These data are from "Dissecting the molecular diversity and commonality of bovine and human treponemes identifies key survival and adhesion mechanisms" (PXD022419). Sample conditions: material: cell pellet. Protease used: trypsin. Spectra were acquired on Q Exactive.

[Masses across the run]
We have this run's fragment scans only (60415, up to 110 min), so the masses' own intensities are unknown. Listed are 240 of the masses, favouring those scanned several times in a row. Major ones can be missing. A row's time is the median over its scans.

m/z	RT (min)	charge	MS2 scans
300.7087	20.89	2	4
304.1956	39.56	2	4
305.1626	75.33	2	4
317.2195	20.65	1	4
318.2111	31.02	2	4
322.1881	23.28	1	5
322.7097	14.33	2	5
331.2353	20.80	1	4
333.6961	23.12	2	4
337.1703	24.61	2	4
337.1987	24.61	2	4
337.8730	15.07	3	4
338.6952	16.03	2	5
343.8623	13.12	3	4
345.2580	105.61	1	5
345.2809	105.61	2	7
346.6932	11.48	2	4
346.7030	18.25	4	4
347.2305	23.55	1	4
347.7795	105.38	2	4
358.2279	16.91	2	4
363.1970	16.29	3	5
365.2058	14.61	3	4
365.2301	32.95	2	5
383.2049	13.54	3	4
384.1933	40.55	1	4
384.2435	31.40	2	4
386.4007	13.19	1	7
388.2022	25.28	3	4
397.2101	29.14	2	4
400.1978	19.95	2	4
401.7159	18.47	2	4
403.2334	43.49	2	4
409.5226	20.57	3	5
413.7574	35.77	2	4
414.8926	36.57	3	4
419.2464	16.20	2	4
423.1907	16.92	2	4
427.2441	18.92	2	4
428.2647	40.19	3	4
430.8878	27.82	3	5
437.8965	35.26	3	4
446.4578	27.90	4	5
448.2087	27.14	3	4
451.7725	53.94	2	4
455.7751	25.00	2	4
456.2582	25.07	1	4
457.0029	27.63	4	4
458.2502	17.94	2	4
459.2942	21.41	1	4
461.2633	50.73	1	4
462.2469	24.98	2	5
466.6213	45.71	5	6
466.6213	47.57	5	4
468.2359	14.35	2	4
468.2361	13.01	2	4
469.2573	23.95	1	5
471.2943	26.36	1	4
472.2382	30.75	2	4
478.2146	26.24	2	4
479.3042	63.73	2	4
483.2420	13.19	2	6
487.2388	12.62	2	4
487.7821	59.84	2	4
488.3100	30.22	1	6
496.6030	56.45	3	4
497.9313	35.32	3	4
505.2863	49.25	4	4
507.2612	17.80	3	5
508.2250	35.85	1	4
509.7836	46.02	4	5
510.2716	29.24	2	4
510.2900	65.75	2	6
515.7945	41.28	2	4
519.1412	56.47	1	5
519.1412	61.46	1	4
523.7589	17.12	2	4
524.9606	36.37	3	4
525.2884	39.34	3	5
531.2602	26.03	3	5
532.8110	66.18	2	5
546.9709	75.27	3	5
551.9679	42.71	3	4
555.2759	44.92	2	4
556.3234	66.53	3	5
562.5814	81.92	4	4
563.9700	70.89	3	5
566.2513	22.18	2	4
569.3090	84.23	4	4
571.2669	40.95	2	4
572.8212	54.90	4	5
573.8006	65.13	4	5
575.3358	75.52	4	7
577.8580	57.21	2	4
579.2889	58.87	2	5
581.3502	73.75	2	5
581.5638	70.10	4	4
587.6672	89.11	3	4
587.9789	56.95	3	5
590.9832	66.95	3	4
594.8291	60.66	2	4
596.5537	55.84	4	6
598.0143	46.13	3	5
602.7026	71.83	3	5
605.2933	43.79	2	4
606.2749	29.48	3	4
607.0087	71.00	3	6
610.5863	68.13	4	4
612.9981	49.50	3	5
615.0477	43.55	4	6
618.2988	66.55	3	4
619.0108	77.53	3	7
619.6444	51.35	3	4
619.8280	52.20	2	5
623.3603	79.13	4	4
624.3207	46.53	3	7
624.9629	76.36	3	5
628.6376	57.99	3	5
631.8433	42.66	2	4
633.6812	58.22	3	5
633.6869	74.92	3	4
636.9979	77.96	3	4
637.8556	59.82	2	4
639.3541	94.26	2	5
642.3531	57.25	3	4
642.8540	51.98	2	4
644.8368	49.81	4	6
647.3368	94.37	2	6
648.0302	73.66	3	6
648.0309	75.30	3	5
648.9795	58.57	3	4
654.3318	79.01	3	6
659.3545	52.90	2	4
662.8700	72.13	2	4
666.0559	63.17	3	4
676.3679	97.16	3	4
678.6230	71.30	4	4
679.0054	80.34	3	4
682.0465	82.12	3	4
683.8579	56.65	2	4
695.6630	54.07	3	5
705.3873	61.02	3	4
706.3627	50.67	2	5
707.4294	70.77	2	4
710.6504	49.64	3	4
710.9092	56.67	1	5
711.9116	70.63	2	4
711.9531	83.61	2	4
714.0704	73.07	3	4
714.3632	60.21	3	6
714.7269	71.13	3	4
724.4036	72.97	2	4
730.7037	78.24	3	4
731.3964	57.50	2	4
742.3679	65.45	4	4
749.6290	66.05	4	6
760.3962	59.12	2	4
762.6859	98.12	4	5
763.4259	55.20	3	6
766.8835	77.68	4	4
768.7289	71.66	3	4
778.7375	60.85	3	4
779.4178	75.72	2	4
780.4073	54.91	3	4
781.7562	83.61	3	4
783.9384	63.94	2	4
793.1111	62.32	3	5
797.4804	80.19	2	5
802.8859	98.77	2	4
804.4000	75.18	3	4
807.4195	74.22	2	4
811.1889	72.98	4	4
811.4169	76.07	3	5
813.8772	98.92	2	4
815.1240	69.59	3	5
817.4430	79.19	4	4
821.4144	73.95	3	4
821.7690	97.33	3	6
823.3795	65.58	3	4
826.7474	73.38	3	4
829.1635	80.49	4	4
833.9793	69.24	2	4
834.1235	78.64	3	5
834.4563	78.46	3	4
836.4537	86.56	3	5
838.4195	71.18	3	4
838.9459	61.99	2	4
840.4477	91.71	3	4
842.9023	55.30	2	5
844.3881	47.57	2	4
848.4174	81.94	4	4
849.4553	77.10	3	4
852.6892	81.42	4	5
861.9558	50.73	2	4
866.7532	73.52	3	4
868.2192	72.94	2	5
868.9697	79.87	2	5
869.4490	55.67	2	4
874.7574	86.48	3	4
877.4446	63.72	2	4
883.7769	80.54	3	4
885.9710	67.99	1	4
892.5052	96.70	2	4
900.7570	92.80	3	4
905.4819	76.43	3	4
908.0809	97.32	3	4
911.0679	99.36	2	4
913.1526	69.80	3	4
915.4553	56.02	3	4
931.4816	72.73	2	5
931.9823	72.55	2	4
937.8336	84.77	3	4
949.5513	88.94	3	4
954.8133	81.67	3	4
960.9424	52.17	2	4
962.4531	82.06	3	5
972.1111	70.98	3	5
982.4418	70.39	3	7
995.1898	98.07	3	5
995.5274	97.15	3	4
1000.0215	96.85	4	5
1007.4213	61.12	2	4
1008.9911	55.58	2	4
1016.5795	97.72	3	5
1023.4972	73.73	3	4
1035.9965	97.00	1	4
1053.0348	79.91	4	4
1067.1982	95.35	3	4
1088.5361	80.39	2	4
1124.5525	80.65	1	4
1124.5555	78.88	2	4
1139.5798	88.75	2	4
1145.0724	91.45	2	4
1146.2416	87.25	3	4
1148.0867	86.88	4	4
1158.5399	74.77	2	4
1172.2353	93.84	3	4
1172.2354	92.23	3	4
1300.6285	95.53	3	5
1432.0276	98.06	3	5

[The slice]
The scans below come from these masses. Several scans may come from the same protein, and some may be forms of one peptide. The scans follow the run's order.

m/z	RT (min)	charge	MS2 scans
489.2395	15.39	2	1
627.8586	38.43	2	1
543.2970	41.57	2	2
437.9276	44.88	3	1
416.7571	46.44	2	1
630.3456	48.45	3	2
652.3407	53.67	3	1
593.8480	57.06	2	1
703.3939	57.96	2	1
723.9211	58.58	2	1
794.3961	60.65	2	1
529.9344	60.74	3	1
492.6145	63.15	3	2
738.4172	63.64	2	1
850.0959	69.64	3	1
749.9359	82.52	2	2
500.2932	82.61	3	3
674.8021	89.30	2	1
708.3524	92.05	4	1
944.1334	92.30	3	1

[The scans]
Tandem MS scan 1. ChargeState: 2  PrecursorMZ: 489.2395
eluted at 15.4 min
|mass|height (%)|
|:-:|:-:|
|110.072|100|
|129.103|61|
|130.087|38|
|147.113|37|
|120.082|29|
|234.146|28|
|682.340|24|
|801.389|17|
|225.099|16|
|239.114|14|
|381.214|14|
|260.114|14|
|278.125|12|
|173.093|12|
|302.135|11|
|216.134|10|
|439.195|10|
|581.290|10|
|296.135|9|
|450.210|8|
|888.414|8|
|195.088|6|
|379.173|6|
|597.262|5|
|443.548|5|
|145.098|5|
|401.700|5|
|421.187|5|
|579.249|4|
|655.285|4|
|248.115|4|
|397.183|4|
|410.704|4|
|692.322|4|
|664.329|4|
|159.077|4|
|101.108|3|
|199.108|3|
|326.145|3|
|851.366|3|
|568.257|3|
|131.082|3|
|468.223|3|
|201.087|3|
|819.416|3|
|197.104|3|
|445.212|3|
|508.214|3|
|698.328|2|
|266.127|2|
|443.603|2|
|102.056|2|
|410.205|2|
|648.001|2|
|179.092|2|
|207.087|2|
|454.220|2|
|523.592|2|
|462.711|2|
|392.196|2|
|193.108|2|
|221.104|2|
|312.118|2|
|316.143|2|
Peak assignments:
110.07	immonium H
129.10	y1-H2O
130.09	y1-NH3
147.11	y1
120.08	immonium F
234.15	y2
682.34	y6
801.39	y7-H2O
225.10	SH internal
239.11	HT internal
381.21	y3
278.13	b3-H2O
173.09	TA internal
302.14	TAE internal
216.13	y2-H2O
439.20	HTAE internal
581.29	y5
296.14	b3
450.21	b5-H2O
888.41	y8-H2O
379.17	b4-H2O
597.26	b6
145.10	TA-CO internal
579.25	b6-H2O
397.18	b4
664.33	y6-H2O
159.08	b2
101.11	immonium K
326.15	SHT internal
131.08	a2
468.22	b5
201.09	AE internal
197.10	SH-CO internal
102.06	immonium E
410.21	y7 2+
207.09	SH-H2O internal
221.10	HT-H2O internal
Best candidate: ASHTAEFSK
Certainty: 99%
Next best: none

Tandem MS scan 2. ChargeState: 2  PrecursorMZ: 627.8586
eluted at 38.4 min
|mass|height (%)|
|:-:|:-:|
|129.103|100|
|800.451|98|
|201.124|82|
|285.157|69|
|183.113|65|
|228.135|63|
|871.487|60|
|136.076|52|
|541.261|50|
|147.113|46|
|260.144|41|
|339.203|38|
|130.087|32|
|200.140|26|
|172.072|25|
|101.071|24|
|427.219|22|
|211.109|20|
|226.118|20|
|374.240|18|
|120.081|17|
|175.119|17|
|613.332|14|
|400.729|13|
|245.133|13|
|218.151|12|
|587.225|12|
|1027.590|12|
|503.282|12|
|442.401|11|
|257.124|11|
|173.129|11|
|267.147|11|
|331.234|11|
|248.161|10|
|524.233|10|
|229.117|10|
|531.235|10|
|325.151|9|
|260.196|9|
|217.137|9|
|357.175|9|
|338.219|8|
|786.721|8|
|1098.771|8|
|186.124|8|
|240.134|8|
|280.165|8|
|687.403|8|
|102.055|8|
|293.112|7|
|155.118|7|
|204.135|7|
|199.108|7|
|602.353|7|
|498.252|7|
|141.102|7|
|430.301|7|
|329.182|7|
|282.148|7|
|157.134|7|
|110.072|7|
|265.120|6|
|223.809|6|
Peak assignments:
129.10	y1-H2O
800.45	y7
285.16	b3
228.14	b2
871.49	y8
541.26	PTVEN internal
147.11	y1
130.09	y1-NH3
200.14	a2
427.22	PTVE internal
211.11	b2-NH3
374.24	y3
400.73	y7 2+
503.28	y4
267.15	b3-H2O
260.20	y2
102.06	immonium E
602.35	y5
Best candidate: LNGVAPTVENIK
Certainty: 99%
Next best: none
Probable second peptide in the scan: EVAGQLKDKNIAADVIAK/3 at m/z 628.36, with y2 218.15, b2 229.12, y3 331.23, b4 357.18, y4 430.30, y7 687.40

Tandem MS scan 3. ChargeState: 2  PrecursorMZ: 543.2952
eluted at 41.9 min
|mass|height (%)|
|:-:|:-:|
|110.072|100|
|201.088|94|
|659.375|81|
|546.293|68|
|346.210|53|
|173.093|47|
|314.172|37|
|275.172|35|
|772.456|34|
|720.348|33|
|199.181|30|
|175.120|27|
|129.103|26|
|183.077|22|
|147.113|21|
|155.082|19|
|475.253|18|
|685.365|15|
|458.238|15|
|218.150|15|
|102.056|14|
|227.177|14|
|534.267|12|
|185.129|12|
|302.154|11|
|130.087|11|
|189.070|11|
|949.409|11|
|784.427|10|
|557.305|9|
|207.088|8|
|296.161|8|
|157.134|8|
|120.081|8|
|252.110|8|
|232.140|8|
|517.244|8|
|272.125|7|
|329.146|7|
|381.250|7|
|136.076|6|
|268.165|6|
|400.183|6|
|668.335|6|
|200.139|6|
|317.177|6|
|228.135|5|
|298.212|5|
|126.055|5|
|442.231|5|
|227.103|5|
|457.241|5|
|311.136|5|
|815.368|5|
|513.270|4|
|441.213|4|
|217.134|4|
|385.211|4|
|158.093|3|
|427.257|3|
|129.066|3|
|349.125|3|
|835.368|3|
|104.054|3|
Peak assignments:
175.12	y1
685.37	y6
458.24	y4
102.06	immonium E
302.15	b3
189.07	b2
784.43	y7
557.31	y5
232.14	y2
668.34	y6-NH3
441.21	y4-NH3
158.09	y1-NH3
104.05	immonium M
Best candidate: MGLVQVPEGR
Certainty: 90%
Next best: none
Probable second peptide in the scan: EALIIAEAGAK/2 at m/z 543.32, with y1 147.11, b2 201.09, y2 218.15, y3 275.17, b3 314.17, y4 346.21, b4 427.26, y5 475.25, y6 546.29, y7 659.38, y8 772.46

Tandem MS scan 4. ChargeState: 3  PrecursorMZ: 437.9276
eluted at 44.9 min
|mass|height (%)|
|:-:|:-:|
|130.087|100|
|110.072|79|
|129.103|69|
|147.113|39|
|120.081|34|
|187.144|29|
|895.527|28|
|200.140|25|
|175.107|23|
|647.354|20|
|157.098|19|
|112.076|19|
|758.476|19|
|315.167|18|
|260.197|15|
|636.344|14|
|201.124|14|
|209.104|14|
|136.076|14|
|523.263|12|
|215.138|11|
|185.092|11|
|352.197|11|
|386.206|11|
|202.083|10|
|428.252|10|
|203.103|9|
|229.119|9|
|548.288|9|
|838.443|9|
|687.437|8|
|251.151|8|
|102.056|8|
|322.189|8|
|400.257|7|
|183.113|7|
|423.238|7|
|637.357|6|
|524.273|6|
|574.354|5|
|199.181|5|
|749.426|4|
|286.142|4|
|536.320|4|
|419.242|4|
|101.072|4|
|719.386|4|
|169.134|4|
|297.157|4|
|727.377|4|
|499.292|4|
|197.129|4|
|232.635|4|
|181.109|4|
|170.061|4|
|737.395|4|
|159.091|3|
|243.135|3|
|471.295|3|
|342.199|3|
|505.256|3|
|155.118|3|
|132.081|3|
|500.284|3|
Peak assignments:
130.09	y1-NH3
110.07	immonium H
129.10	y1-H2O
147.11	y1
187.14	y3 2+
895.53	y8
175.11	a2
758.48	y7
315.17	LSN internal
260.20	y2
201.12	LS internal
209.10	HA internal
215.14	TL internal
185.09	b2-H2O
352.20	TLH internal
386.21	ALSN internal
202.08	SN internal
428.25	LSNI internal
203.10	b2
687.44	y6
251.15	LH internal
322.19	LHA internal
183.11	LS-H2O internal
423.24	TLHA internal
574.35	y5
286.14	b3-H2O
297.16	LSN-H2O internal
197.13	TL-H2O internal
181.11	HA-CO internal
Best candidate: TTTLHALSNIIK
Certainty: 99%
Next best: none

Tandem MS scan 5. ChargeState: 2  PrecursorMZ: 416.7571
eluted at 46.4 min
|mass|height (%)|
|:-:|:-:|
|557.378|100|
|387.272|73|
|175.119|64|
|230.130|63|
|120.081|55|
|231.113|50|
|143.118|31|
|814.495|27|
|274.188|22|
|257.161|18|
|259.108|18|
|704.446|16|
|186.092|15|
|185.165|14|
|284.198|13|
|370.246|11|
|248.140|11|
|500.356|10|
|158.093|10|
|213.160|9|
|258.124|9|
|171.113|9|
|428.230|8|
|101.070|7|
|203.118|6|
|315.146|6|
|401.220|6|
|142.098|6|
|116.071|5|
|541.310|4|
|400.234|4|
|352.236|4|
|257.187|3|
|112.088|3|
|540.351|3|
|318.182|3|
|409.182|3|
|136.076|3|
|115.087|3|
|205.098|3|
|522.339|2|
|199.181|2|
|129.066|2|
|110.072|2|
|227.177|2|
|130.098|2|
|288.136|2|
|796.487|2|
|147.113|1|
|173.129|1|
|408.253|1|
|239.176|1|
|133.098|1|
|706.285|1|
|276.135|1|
Peak assignments:
557.38	y5
387.27	y3
175.12	y1
120.08	immonium F
143.12	GI-CO internal
274.19	y2
257.16	y2-NH3
259.11	b2-NH3
704.45	y6
185.17	LV-CO internal
284.20	GIL internal
370.25	y3-NH3
248.14	a2
500.36	y4
158.09	y1-NH3
213.16	LV internal
258.12	b2-H2O
171.11	GI internal
428.23	b4-H2O
101.07	a1
315.15	b3-H2O
541.31	b5-H2O
112.09	immonium R-NH3
540.35	y5-NH3
318.18	FGI internal
205.10	FG internal
199.18	IL-CO internal
227.18	IL internal
276.14	b2
Best candidate: QFGILVR
Certainty: 90%
Next best: none

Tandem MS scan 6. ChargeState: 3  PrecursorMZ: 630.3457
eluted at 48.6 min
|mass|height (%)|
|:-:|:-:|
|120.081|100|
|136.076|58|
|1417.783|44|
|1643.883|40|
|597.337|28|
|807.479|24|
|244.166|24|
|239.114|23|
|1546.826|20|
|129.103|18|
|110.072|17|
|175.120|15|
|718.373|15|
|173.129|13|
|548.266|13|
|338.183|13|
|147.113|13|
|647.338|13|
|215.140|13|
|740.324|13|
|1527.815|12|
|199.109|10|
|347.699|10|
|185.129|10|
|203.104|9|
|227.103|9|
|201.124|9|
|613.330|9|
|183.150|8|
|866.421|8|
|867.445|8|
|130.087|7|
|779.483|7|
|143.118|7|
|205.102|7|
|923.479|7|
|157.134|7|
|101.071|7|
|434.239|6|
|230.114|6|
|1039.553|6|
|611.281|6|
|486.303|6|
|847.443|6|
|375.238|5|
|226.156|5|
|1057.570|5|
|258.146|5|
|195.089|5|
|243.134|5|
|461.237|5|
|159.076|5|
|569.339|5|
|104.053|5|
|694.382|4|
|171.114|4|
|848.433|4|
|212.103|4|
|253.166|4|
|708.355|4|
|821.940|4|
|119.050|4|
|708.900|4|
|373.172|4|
Peak assignments:
136.08	immonium Y
597.34	b5
807.48	b7
129.10	y1-H2O
718.37	y7
548.27	y5
147.11	y1
647.34	y6
347.70	b6 2+
130.09	y1-NH3
779.48	a7
1039.55	b9-H2O
1057.57	b9
258.15	y2-H2O
461.24	y4
569.34	a5
694.38	b6
253.17	b2-NH3
373.17	y3-NH3
Best candidate: LRTPEPIYSIAVSANEK isolated at M+1
Certainty: 90%
Next best: none

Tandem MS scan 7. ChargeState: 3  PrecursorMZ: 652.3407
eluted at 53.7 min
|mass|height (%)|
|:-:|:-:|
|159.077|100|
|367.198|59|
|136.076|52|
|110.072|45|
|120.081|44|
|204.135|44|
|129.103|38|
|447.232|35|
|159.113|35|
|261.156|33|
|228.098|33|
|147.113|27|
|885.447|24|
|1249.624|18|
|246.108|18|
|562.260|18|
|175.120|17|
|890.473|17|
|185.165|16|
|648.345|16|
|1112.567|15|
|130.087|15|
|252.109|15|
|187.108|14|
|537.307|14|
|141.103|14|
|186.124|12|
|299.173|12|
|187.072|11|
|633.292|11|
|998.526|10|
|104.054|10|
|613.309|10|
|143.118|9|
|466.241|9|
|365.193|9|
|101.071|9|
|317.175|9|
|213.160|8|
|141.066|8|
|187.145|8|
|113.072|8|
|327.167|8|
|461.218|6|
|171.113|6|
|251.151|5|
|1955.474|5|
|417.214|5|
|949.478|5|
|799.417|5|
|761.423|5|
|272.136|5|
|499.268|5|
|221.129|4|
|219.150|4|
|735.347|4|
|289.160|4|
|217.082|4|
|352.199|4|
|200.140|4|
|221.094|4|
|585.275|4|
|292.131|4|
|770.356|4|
Peak assignments:
159.08	b2
367.20	y3
136.08	immonium Y
110.07	immonium H
120.08	immonium F
204.14	y2
129.10	y1-H2O
228.10	b3-H2O
147.11	y1
885.45	y8
1249.62	y11
246.11	b3
1112.57	y10
130.09	y1-NH3
252.11	HN internal
187.11	y2-NH3
537.31	y5
186.12	y2-H2O
299.17	QGI internal
998.53	y9
143.12	IG-CO internal
466.24	TIHN internal
365.19	IHN internal
101.07	immonium Q
141.07	b2-H2O
327.17	b4-H2O
171.11	IG internal
251.15	IH internal
499.27	FTIH internal
352.20	TIH internal
221.09	GY internal
292.13	YQ internal
Best candidate: TGSVFTIHNIGYQGIYGK
Certainty: 99%
Next best: none

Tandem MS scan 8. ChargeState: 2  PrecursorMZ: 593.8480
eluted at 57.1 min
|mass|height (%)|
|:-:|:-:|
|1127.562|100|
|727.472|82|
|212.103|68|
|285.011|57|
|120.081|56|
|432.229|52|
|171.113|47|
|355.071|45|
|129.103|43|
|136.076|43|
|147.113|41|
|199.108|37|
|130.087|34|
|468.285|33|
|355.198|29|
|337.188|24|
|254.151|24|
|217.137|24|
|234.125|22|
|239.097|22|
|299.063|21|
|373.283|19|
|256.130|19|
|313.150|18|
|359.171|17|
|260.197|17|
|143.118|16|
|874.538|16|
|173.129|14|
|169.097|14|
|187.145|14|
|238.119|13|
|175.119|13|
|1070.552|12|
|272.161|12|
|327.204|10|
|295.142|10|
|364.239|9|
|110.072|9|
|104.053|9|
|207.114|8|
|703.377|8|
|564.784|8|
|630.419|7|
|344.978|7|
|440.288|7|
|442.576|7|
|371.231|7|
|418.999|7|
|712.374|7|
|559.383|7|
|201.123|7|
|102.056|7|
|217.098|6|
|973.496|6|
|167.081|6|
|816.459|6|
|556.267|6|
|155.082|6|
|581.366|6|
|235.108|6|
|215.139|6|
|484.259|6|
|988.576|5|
Peak assignments:
727.47	y7
120.08	immonium F
171.11	a2
129.10	y1-H2O
147.11	y1
199.11	b2
130.09	y1-NH3
468.29	PASVL internal
355.20	PASV internal
373.28	y3
256.13	PAS internal
313.15	b3
359.17	PNF internal
260.20	y2
874.54	y8
238.12	PAS-H2O internal
295.14	b3-H2O
364.24	y7 2+
630.42	y6
371.23	ASVL internal
559.38	y5
581.37	PASVLL internal
988.58	y9
Best candidate: TPNFPASVLLK
Certainty: 99%
Next best: none

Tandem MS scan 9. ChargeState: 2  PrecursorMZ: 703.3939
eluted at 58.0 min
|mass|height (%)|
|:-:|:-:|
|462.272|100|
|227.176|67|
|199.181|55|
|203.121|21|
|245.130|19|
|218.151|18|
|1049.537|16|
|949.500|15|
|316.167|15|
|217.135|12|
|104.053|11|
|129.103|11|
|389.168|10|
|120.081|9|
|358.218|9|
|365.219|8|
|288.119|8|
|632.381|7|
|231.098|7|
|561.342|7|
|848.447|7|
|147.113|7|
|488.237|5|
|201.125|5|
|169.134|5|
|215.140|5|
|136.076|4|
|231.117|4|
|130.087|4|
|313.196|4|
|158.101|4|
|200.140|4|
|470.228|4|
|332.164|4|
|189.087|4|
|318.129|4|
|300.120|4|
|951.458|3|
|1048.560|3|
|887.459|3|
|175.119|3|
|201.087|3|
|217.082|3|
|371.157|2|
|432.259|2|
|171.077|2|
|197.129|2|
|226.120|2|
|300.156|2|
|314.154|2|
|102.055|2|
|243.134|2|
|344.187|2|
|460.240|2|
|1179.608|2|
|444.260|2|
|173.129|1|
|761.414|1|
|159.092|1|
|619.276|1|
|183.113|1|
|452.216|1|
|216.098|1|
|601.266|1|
Peak assignments:
462.27	y4
227.18	b2
199.18	a2
203.12	MV-CO internal
245.13	LM internal
218.15	y2
949.50	y9
316.17	PFA internal
217.14	LM-CO internal
104.05	immonium M
129.10	y1-H2O
389.17	TSEA internal
120.08	immonium F
358.22	b3
365.22	y3
288.12	SEA internal
632.38	y6
561.34	y5
848.45	y8
147.11	y1
201.13	y2-NH3
169.13	VP-CO internal
231.12	MV internal
130.09	y1-NH3
200.14	y2-H2O
332.16	MVT internal
189.09	TS internal
318.13	TSE internal
300.12	TSE-H2O internal
1048.56	y10
201.09	EA internal
217.08	SE internal
171.08	TS-H2O internal
197.13	VP internal
300.16	EAV internal
314.15	MVT-H2O internal
102.06	immonium E
1179.61	y11
444.26	y4-H2O
761.41	y7
Best candidate: ILMVTSEAVPFAK
Certainty: 99%
Next best: none

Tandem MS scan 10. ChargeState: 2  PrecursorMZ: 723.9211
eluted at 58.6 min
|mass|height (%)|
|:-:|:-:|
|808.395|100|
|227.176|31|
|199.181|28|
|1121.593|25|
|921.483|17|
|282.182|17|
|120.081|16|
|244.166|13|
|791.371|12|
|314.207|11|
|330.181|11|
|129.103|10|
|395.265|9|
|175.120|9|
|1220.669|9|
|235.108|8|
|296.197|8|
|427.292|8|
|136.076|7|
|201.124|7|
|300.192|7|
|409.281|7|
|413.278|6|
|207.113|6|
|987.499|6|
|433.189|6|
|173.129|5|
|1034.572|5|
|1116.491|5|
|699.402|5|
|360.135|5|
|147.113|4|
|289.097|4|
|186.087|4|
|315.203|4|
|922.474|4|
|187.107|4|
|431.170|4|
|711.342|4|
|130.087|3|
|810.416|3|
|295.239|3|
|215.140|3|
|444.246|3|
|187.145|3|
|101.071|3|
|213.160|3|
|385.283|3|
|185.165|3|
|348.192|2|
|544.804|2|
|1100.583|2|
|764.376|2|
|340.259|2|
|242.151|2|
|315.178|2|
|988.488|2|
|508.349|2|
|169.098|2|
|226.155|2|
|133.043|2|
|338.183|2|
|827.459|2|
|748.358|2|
Peak assignments:
808.40	y7
227.18	b2
199.18	a2
1121.59	y10
921.48	y8
282.18	LVS-H2O internal
791.37	y7-NH3
314.21	SLI internal
395.27	b4-H2O
175.12	y1
1220.67	y11
296.20	SLI-H2O internal
136.08	immonium Y
201.12	SL internal
300.19	LVS internal
413.28	b4
173.13	SL-CO internal
1034.57	y9
187.11	VS internal
711.34	y6
213.16	LV internal
385.28	a4
185.17	LV-CO internal
508.35	b5-H2O
169.10	VS-H2O internal
338.18	y2
Best candidate: ILVSLIPGTNTYR
Certainty: 99%
Next best: none

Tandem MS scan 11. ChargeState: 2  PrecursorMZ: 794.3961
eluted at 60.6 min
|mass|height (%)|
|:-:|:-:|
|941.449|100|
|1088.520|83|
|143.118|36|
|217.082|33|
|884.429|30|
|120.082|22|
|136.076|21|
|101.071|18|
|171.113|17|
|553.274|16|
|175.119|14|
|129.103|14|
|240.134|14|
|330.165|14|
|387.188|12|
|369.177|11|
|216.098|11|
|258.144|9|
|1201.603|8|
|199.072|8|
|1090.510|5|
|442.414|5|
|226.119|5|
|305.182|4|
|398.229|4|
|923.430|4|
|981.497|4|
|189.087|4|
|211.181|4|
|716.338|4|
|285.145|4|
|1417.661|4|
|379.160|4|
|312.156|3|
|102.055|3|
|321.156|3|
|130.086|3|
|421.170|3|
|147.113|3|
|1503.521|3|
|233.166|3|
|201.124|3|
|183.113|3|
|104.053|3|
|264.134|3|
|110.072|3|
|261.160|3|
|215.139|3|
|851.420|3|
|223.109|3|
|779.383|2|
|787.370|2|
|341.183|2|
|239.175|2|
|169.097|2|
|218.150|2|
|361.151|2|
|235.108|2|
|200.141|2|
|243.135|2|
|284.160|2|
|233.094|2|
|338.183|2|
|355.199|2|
Peak assignments:
941.45	y9
1088.52	y10
143.12	a2
217.08	SE internal
884.43	y8
120.08	immonium F
136.08	immonium Y
171.11	b2
553.27	y5
175.12	y1
240.13	b3-H2O
330.17	ISE internal
387.19	b4
369.18	b4-H2O
216.10	GSA internal
258.14	b3
1201.60	y11
199.07	SE-H2O internal
226.12	GPA internal
189.09	SE-CO internal
716.34	y6
379.16	AYGS internal
312.16	ISE-H2O internal
102.06	immonium E
321.16	y2-NH3
233.17	LF-CO internal
201.12	IS internal
183.11	IS-H2O internal
261.16	LF internal
215.14	EL-CO internal
787.37	y7
169.10	PA internal
235.11	AY internal
243.14	EL internal
338.18	y2
Best candidate: GISELFGPAYGSAYR
Certainty: 99%
Next best: none

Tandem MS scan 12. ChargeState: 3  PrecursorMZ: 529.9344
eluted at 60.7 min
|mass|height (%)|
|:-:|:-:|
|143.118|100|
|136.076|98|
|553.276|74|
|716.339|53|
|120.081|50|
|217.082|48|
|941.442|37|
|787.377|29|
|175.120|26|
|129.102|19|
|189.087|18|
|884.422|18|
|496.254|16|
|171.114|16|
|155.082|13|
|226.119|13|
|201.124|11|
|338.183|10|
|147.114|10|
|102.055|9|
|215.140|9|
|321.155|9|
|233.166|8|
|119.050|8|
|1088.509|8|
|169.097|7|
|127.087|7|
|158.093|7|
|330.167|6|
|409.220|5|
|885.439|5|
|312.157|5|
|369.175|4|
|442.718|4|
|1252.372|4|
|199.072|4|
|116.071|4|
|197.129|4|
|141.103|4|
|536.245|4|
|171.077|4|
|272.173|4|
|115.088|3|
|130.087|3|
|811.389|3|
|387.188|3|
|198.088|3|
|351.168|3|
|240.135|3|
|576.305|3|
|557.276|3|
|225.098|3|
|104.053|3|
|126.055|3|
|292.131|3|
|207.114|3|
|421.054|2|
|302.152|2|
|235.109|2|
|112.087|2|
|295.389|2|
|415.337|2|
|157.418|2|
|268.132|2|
The same neutral mass as scan 11, in a different charge state and at about the same time. Shared peaks include scan 11's b2, b4, y1, y2, y5, y6, y7 and y8.
Peak assignments:
143.12	a2
136.08	immonium Y
553.28	y5
716.34	y6
120.08	immonium F
217.08	SE internal
787.38	y7
175.12	y1
189.09	SE-CO internal
884.42	y8
496.25	y4
171.11	b2
155.08	GP internal
226.12	GPA internal
201.12	IS internal
338.18	y2
102.06	immonium E
321.16	y2-NH3
169.10	PA internal
127.09	GP-CO internal
158.09	y1-NH3
330.17	ISE internal
409.22	y3
312.16	ISE-H2O internal
369.18	b4-H2O
442.72	y8 2+
199.07	SE-H2O internal
141.10	PA-CO internal
536.25	y5-NH3
387.19	b4
240.14	b3-H2O
292.13	AYG internal
207.11	AY-CO internal
302.15	FGP internal
235.11	AY internal
112.09	immonium R-NH3
Best candidate: GISELFGPAYGSAYR
Certainty: 99%
Next best: none

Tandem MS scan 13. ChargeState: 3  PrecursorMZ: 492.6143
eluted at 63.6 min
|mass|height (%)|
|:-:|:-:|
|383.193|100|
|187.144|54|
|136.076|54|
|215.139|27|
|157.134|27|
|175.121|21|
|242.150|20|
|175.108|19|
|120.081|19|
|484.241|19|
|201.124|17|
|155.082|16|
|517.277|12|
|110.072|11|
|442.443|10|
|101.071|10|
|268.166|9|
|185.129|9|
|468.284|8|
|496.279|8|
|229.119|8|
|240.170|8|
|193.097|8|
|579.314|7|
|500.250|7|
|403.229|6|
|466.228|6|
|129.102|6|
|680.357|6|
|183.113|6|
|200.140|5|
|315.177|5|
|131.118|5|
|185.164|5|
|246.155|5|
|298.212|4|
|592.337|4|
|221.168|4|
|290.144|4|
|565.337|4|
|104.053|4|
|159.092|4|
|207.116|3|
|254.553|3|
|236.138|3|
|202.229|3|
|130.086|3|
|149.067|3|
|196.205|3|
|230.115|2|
Peak assignments:
136.08	immonium Y
157.13	a2
175.12	y1
517.28	y4
101.07	immonium Q
185.13	b2
500.25	y4-NH3
403.23	y3
298.21	b3
290.14	y2
Best candidate: AILQVLTGYNIDR
Certainty: 99%
Next best: none

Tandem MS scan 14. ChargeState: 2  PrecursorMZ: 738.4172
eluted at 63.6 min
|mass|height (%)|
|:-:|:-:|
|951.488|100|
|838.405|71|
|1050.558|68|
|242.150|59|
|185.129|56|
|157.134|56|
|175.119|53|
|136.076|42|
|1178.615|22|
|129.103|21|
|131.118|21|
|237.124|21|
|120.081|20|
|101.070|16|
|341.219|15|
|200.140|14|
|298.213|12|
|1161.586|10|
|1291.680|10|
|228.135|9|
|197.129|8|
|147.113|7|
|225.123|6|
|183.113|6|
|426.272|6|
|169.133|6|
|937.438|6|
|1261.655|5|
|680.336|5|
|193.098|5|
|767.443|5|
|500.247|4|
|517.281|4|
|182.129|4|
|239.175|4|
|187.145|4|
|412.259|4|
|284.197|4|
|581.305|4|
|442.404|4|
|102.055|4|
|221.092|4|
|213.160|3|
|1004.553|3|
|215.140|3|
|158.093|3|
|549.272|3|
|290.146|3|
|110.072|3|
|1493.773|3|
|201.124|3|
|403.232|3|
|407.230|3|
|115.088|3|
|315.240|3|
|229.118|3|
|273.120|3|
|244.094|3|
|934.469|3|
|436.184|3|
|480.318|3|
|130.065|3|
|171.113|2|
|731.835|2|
Same neutral mass as scan 13, in a different charge state and at about the same time. The peaks in common include scan 13's b2, b3, y1, y2 and y3.
Peak assignments:
951.49	y8
838.41	y7
1050.56	y9
242.15	LQ internal
185.13	b2
157.13	a2
175.12	y1
136.08	immonium Y
1178.62	y10
101.07	immonium Q
341.22	LQV internal
200.14	QV-CO internal
298.21	b3
1161.59	y10-NH3
228.14	QV internal
197.13	LT-H2O internal
426.27	b4
680.34	y5
193.10	GY-CO internal
500.25	y4-NH3
187.15	LT-CO internal
221.09	GY internal
213.16	VL internal
215.14	LT internal
158.09	y1-NH3
290.15	y2
201.12	ID-CO internal
403.23	y3
229.12	ID internal
273.12	y2-NH3
934.47	y8-NH3
436.18	TGYN internal
Best candidate: AILQVLTGYNIDR
Certainty: 99%
Next best: none

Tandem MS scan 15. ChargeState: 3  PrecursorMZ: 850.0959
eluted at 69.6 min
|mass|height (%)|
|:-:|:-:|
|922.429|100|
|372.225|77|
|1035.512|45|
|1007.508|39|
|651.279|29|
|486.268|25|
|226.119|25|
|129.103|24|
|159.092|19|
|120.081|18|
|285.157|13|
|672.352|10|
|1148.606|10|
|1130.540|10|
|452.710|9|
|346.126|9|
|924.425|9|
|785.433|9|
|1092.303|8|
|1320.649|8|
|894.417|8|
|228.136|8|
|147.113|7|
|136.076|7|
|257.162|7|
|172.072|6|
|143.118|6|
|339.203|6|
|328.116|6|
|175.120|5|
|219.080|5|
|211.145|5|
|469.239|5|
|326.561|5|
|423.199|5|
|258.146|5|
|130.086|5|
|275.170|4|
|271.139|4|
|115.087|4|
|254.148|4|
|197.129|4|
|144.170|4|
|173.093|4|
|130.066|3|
Peak assignments:
922.43	b8
372.23	y3
1035.51	b9
651.28	b5
486.27	y4
226.12	PQ internal
129.10	y1-H2O
159.09	immonium W
285.16	LNG internal
672.35	y5
1148.61	b10
1130.54	y9
452.71	b8-H2O 2+
346.13	DTE internal
785.43	y6
228.14	LN internal
147.11	y1
136.08	immonium Y
257.16	y2-H2O
172.07	NG internal
328.12	DTE-H2O internal
469.24	y4-NH3
258.15	y2-NH3
130.09	y1-NH3
275.17	y2
271.14	NGV internal
Best candidate: YRSEDLTGILNGVDTEIWNPQK
Certainty: 99%
Next best: none

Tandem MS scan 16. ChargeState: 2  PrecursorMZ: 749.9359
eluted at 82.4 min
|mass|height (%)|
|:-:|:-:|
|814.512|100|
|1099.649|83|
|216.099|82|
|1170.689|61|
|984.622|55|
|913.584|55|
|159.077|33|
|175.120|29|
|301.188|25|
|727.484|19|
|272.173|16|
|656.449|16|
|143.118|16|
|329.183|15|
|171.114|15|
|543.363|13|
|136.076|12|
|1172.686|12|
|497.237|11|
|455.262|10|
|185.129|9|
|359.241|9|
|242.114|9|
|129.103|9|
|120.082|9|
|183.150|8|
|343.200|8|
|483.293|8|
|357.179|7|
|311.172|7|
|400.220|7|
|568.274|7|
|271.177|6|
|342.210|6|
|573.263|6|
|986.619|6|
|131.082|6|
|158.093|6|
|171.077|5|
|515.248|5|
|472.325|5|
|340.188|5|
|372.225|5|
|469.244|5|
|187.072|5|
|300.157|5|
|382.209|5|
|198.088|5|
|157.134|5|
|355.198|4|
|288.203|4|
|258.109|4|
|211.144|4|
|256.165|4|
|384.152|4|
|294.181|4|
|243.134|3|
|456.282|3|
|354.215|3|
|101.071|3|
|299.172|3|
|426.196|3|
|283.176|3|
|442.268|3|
Peak assignments:
814.51	y8
1099.65	y11
216.10	b3
1170.69	y12
984.62	y10
913.58	y9
159.08	b2
175.12	y1
301.19	a4
727.48	y7
656.45	y6
143.12	GL-CO internal
329.18	b4
171.11	GL internal
543.36	y5
497.24	b6-H2O
185.13	LA internal
359.24	y3
343.20	SALA internal
357.18	GLAD internal
311.17	b4-H2O
400.22	b5
568.27	b7-H2O
271.18	y2-NH3
131.08	a2
158.09	y1-NH3
515.25	b6
472.33	y4
372.23	a5
187.07	AD internal
300.16	LAD internal
382.21	b5-H2O
198.09	b3-H2O
157.13	LA-CO internal
288.20	y2
258.11	ADA internal
256.17	ALA internal
299.17	GGLA internal
Best candidate: TGGLADAVSALALALR
Certainty: 99%
Next best: none

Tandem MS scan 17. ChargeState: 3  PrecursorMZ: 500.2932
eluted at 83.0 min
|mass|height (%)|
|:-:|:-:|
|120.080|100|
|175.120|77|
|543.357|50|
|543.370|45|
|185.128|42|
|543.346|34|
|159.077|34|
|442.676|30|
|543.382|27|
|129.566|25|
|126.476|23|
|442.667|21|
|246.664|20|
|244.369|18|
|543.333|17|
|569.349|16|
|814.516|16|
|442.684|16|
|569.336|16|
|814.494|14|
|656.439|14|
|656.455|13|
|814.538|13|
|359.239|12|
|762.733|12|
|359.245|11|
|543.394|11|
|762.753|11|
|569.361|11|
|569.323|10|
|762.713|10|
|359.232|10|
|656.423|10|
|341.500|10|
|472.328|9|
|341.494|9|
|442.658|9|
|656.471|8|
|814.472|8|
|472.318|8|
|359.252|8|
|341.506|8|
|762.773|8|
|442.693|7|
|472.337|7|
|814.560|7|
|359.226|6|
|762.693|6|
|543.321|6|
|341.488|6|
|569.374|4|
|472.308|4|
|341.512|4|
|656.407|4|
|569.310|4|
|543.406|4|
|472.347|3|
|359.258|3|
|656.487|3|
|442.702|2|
The same neutral mass as scan 16, at another charge. The peaks in common include scan 16's b2, y1, y3, y4, y5, y6 and y8.
Peak assignments:
175.12	y1
543.36	y5
159.08	b2
814.52	y8
656.44	y6
359.24	y3
472.33	y4
Best candidate: TGGLADAVSALALALR
Certainty: 90%
Next best: none

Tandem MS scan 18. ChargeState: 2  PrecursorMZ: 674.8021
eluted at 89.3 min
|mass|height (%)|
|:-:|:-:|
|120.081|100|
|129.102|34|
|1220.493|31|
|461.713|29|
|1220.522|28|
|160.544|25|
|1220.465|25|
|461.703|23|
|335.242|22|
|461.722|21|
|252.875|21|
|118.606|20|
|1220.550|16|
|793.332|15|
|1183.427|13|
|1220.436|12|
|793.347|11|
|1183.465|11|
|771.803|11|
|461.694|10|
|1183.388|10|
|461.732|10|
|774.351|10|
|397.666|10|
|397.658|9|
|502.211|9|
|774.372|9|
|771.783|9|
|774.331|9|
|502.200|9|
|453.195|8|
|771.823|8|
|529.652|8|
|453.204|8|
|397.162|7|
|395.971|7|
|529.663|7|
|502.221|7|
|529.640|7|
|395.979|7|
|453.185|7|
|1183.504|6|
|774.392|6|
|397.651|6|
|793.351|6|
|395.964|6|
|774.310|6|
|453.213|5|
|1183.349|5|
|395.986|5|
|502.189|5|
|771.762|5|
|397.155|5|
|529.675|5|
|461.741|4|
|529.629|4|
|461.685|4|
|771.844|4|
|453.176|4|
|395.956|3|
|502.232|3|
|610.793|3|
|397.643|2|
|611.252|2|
Peak assignments:
1220.49	y9
453.20	y6 2+
774.31	y5-NH3
Best candidate: KEGENWEWDR
Certainty: 45%
Next best: none

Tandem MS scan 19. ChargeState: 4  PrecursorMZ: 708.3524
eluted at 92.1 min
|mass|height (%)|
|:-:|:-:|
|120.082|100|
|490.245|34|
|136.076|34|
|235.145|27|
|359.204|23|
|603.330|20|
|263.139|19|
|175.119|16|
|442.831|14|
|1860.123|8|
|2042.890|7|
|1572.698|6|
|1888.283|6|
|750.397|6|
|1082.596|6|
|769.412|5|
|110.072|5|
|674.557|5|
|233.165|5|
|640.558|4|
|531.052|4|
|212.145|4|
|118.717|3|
Peak assignments:
120.08	immonium F
490.25	y4
136.08	immonium Y
235.15	a2
359.20	y3
603.33	y5
263.14	b2
175.12	y1
750.40	y6
110.07	immonium H
Best candidate: VYIGYDEALSHLIEAGSDFFLMPSR
Certainty: 90%
Next best: none

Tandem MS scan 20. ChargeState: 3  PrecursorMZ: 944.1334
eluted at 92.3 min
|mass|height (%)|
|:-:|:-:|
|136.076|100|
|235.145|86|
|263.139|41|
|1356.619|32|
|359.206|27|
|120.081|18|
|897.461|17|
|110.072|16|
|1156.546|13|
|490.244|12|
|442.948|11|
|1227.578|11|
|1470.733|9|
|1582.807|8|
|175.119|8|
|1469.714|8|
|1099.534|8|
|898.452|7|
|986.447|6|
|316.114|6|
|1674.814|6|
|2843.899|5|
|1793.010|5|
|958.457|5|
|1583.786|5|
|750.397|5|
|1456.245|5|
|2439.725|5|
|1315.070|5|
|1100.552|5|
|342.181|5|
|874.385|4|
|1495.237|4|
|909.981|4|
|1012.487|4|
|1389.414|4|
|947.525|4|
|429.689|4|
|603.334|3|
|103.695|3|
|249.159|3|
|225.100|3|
The same neutral mass as scan 19, in a different charge state and at about the same time. The peaks in common include that scan's b2, y1, y3, y4, y5 and y6.
Peak assignments:
136.08	immonium Y
235.15	a2
263.14	b2
1356.62	y12
359.21	y3
120.08	immonium F
897.46	y7
110.07	immonium H
1156.55	y10
490.24	y4
1227.58	y11
1582.81	y14
175.12	y1
1469.71	y13
1099.53	y9
316.11	DEA internal
1674.81	b15
958.46	b18-H2O 2+
750.40	y6
342.18	y3-NH3
1012.49	y8
603.33	y5
225.10	SH internal
Best candidate: VYIGYDEALSHLIEAGSDFFLMPSR
Certainty: 99%
Next best: none

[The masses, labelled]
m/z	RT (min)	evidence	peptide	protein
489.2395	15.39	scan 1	ASHTAEFSK	glgA
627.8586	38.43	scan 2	LNGVAPTVENIK	PBP domain-containing protein (A0AAE6ISH6)
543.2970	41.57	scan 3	MGLVQVPEGR	ABC transporter ATP-binding protein (A0AAE6M784)
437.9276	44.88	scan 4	TTTLHALSNIIK	ABC transporter ATP-binding protein (A0AAE6M784)
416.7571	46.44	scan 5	QFGILVR	Lipoprotein (A0AAF1DBI8)
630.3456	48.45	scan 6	LRTPEPIYSIAVSANEK isolated at M+1	fusA
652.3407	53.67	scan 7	TGSVFTIHNIGYQGIYGK	glgA
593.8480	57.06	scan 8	TPNFPASVLLK	ABC transporter permease (A0AAE6ITF4)
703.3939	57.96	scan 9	ILMVTSEAVPFAK	glgA
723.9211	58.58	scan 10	ILVSLIPGTNTYR	ABC transporter permease (A0AAE6ITF4)
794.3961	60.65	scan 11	GISELFGPAYGSAYR	glgA
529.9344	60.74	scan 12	GISELFGPAYGSAYR	glgA
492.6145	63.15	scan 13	AILQVLTGYNIDR	ABC transporter permease (A0AAE6ITF4)
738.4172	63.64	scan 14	AILQVLTGYNIDR	ABC transporter permease (A0AAE6ITF4)
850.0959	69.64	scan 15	YRSEDLTGILNGVDTEIWNPQK	glgA
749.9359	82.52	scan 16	TGGLADAVSALALALR	glgA
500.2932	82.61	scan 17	TGGLADAVSALALALR	glgA
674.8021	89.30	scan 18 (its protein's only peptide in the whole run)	KEGENWEWDR (only a guess)	Formylglycine-generating enzyme required for sulfatase activity (A0A7W8G8T9), if the peptide is right (rests on one peptide)
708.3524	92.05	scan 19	VYIGYDEALSHLIEAGSDFFLMPSR	glgA
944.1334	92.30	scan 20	VYIGYDEALSHLIEAGSDFFLMPSR	glgA

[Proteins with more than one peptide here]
- Scans 1, 7, 9, 11, 12, 15, 16, 17, 19 and 20: 7 peptides of Glycogen synthase (glgA, A0A0B7GT63, Treponema phagedenis). These scans cover residues 3-31, 153-179, 242-263, 312-326 and 361-385 of its 490 residues.
- Scans 3 and 4: 2 peptides of ABC transporter ATP-binding protein (FUT82_10775, A0AAE6M784, Treponema phagedenis). These scans cover residues 41-52 and 76-85 of its 235 residues.
- Scans 8, 10, 13 and 14: 3 peptides of ABC transporter permease (FUT82_05930, A0AAE6ITF4, Treponema phagedenis). These scans cover residues 50-62 and 172-195 of its 372 residues.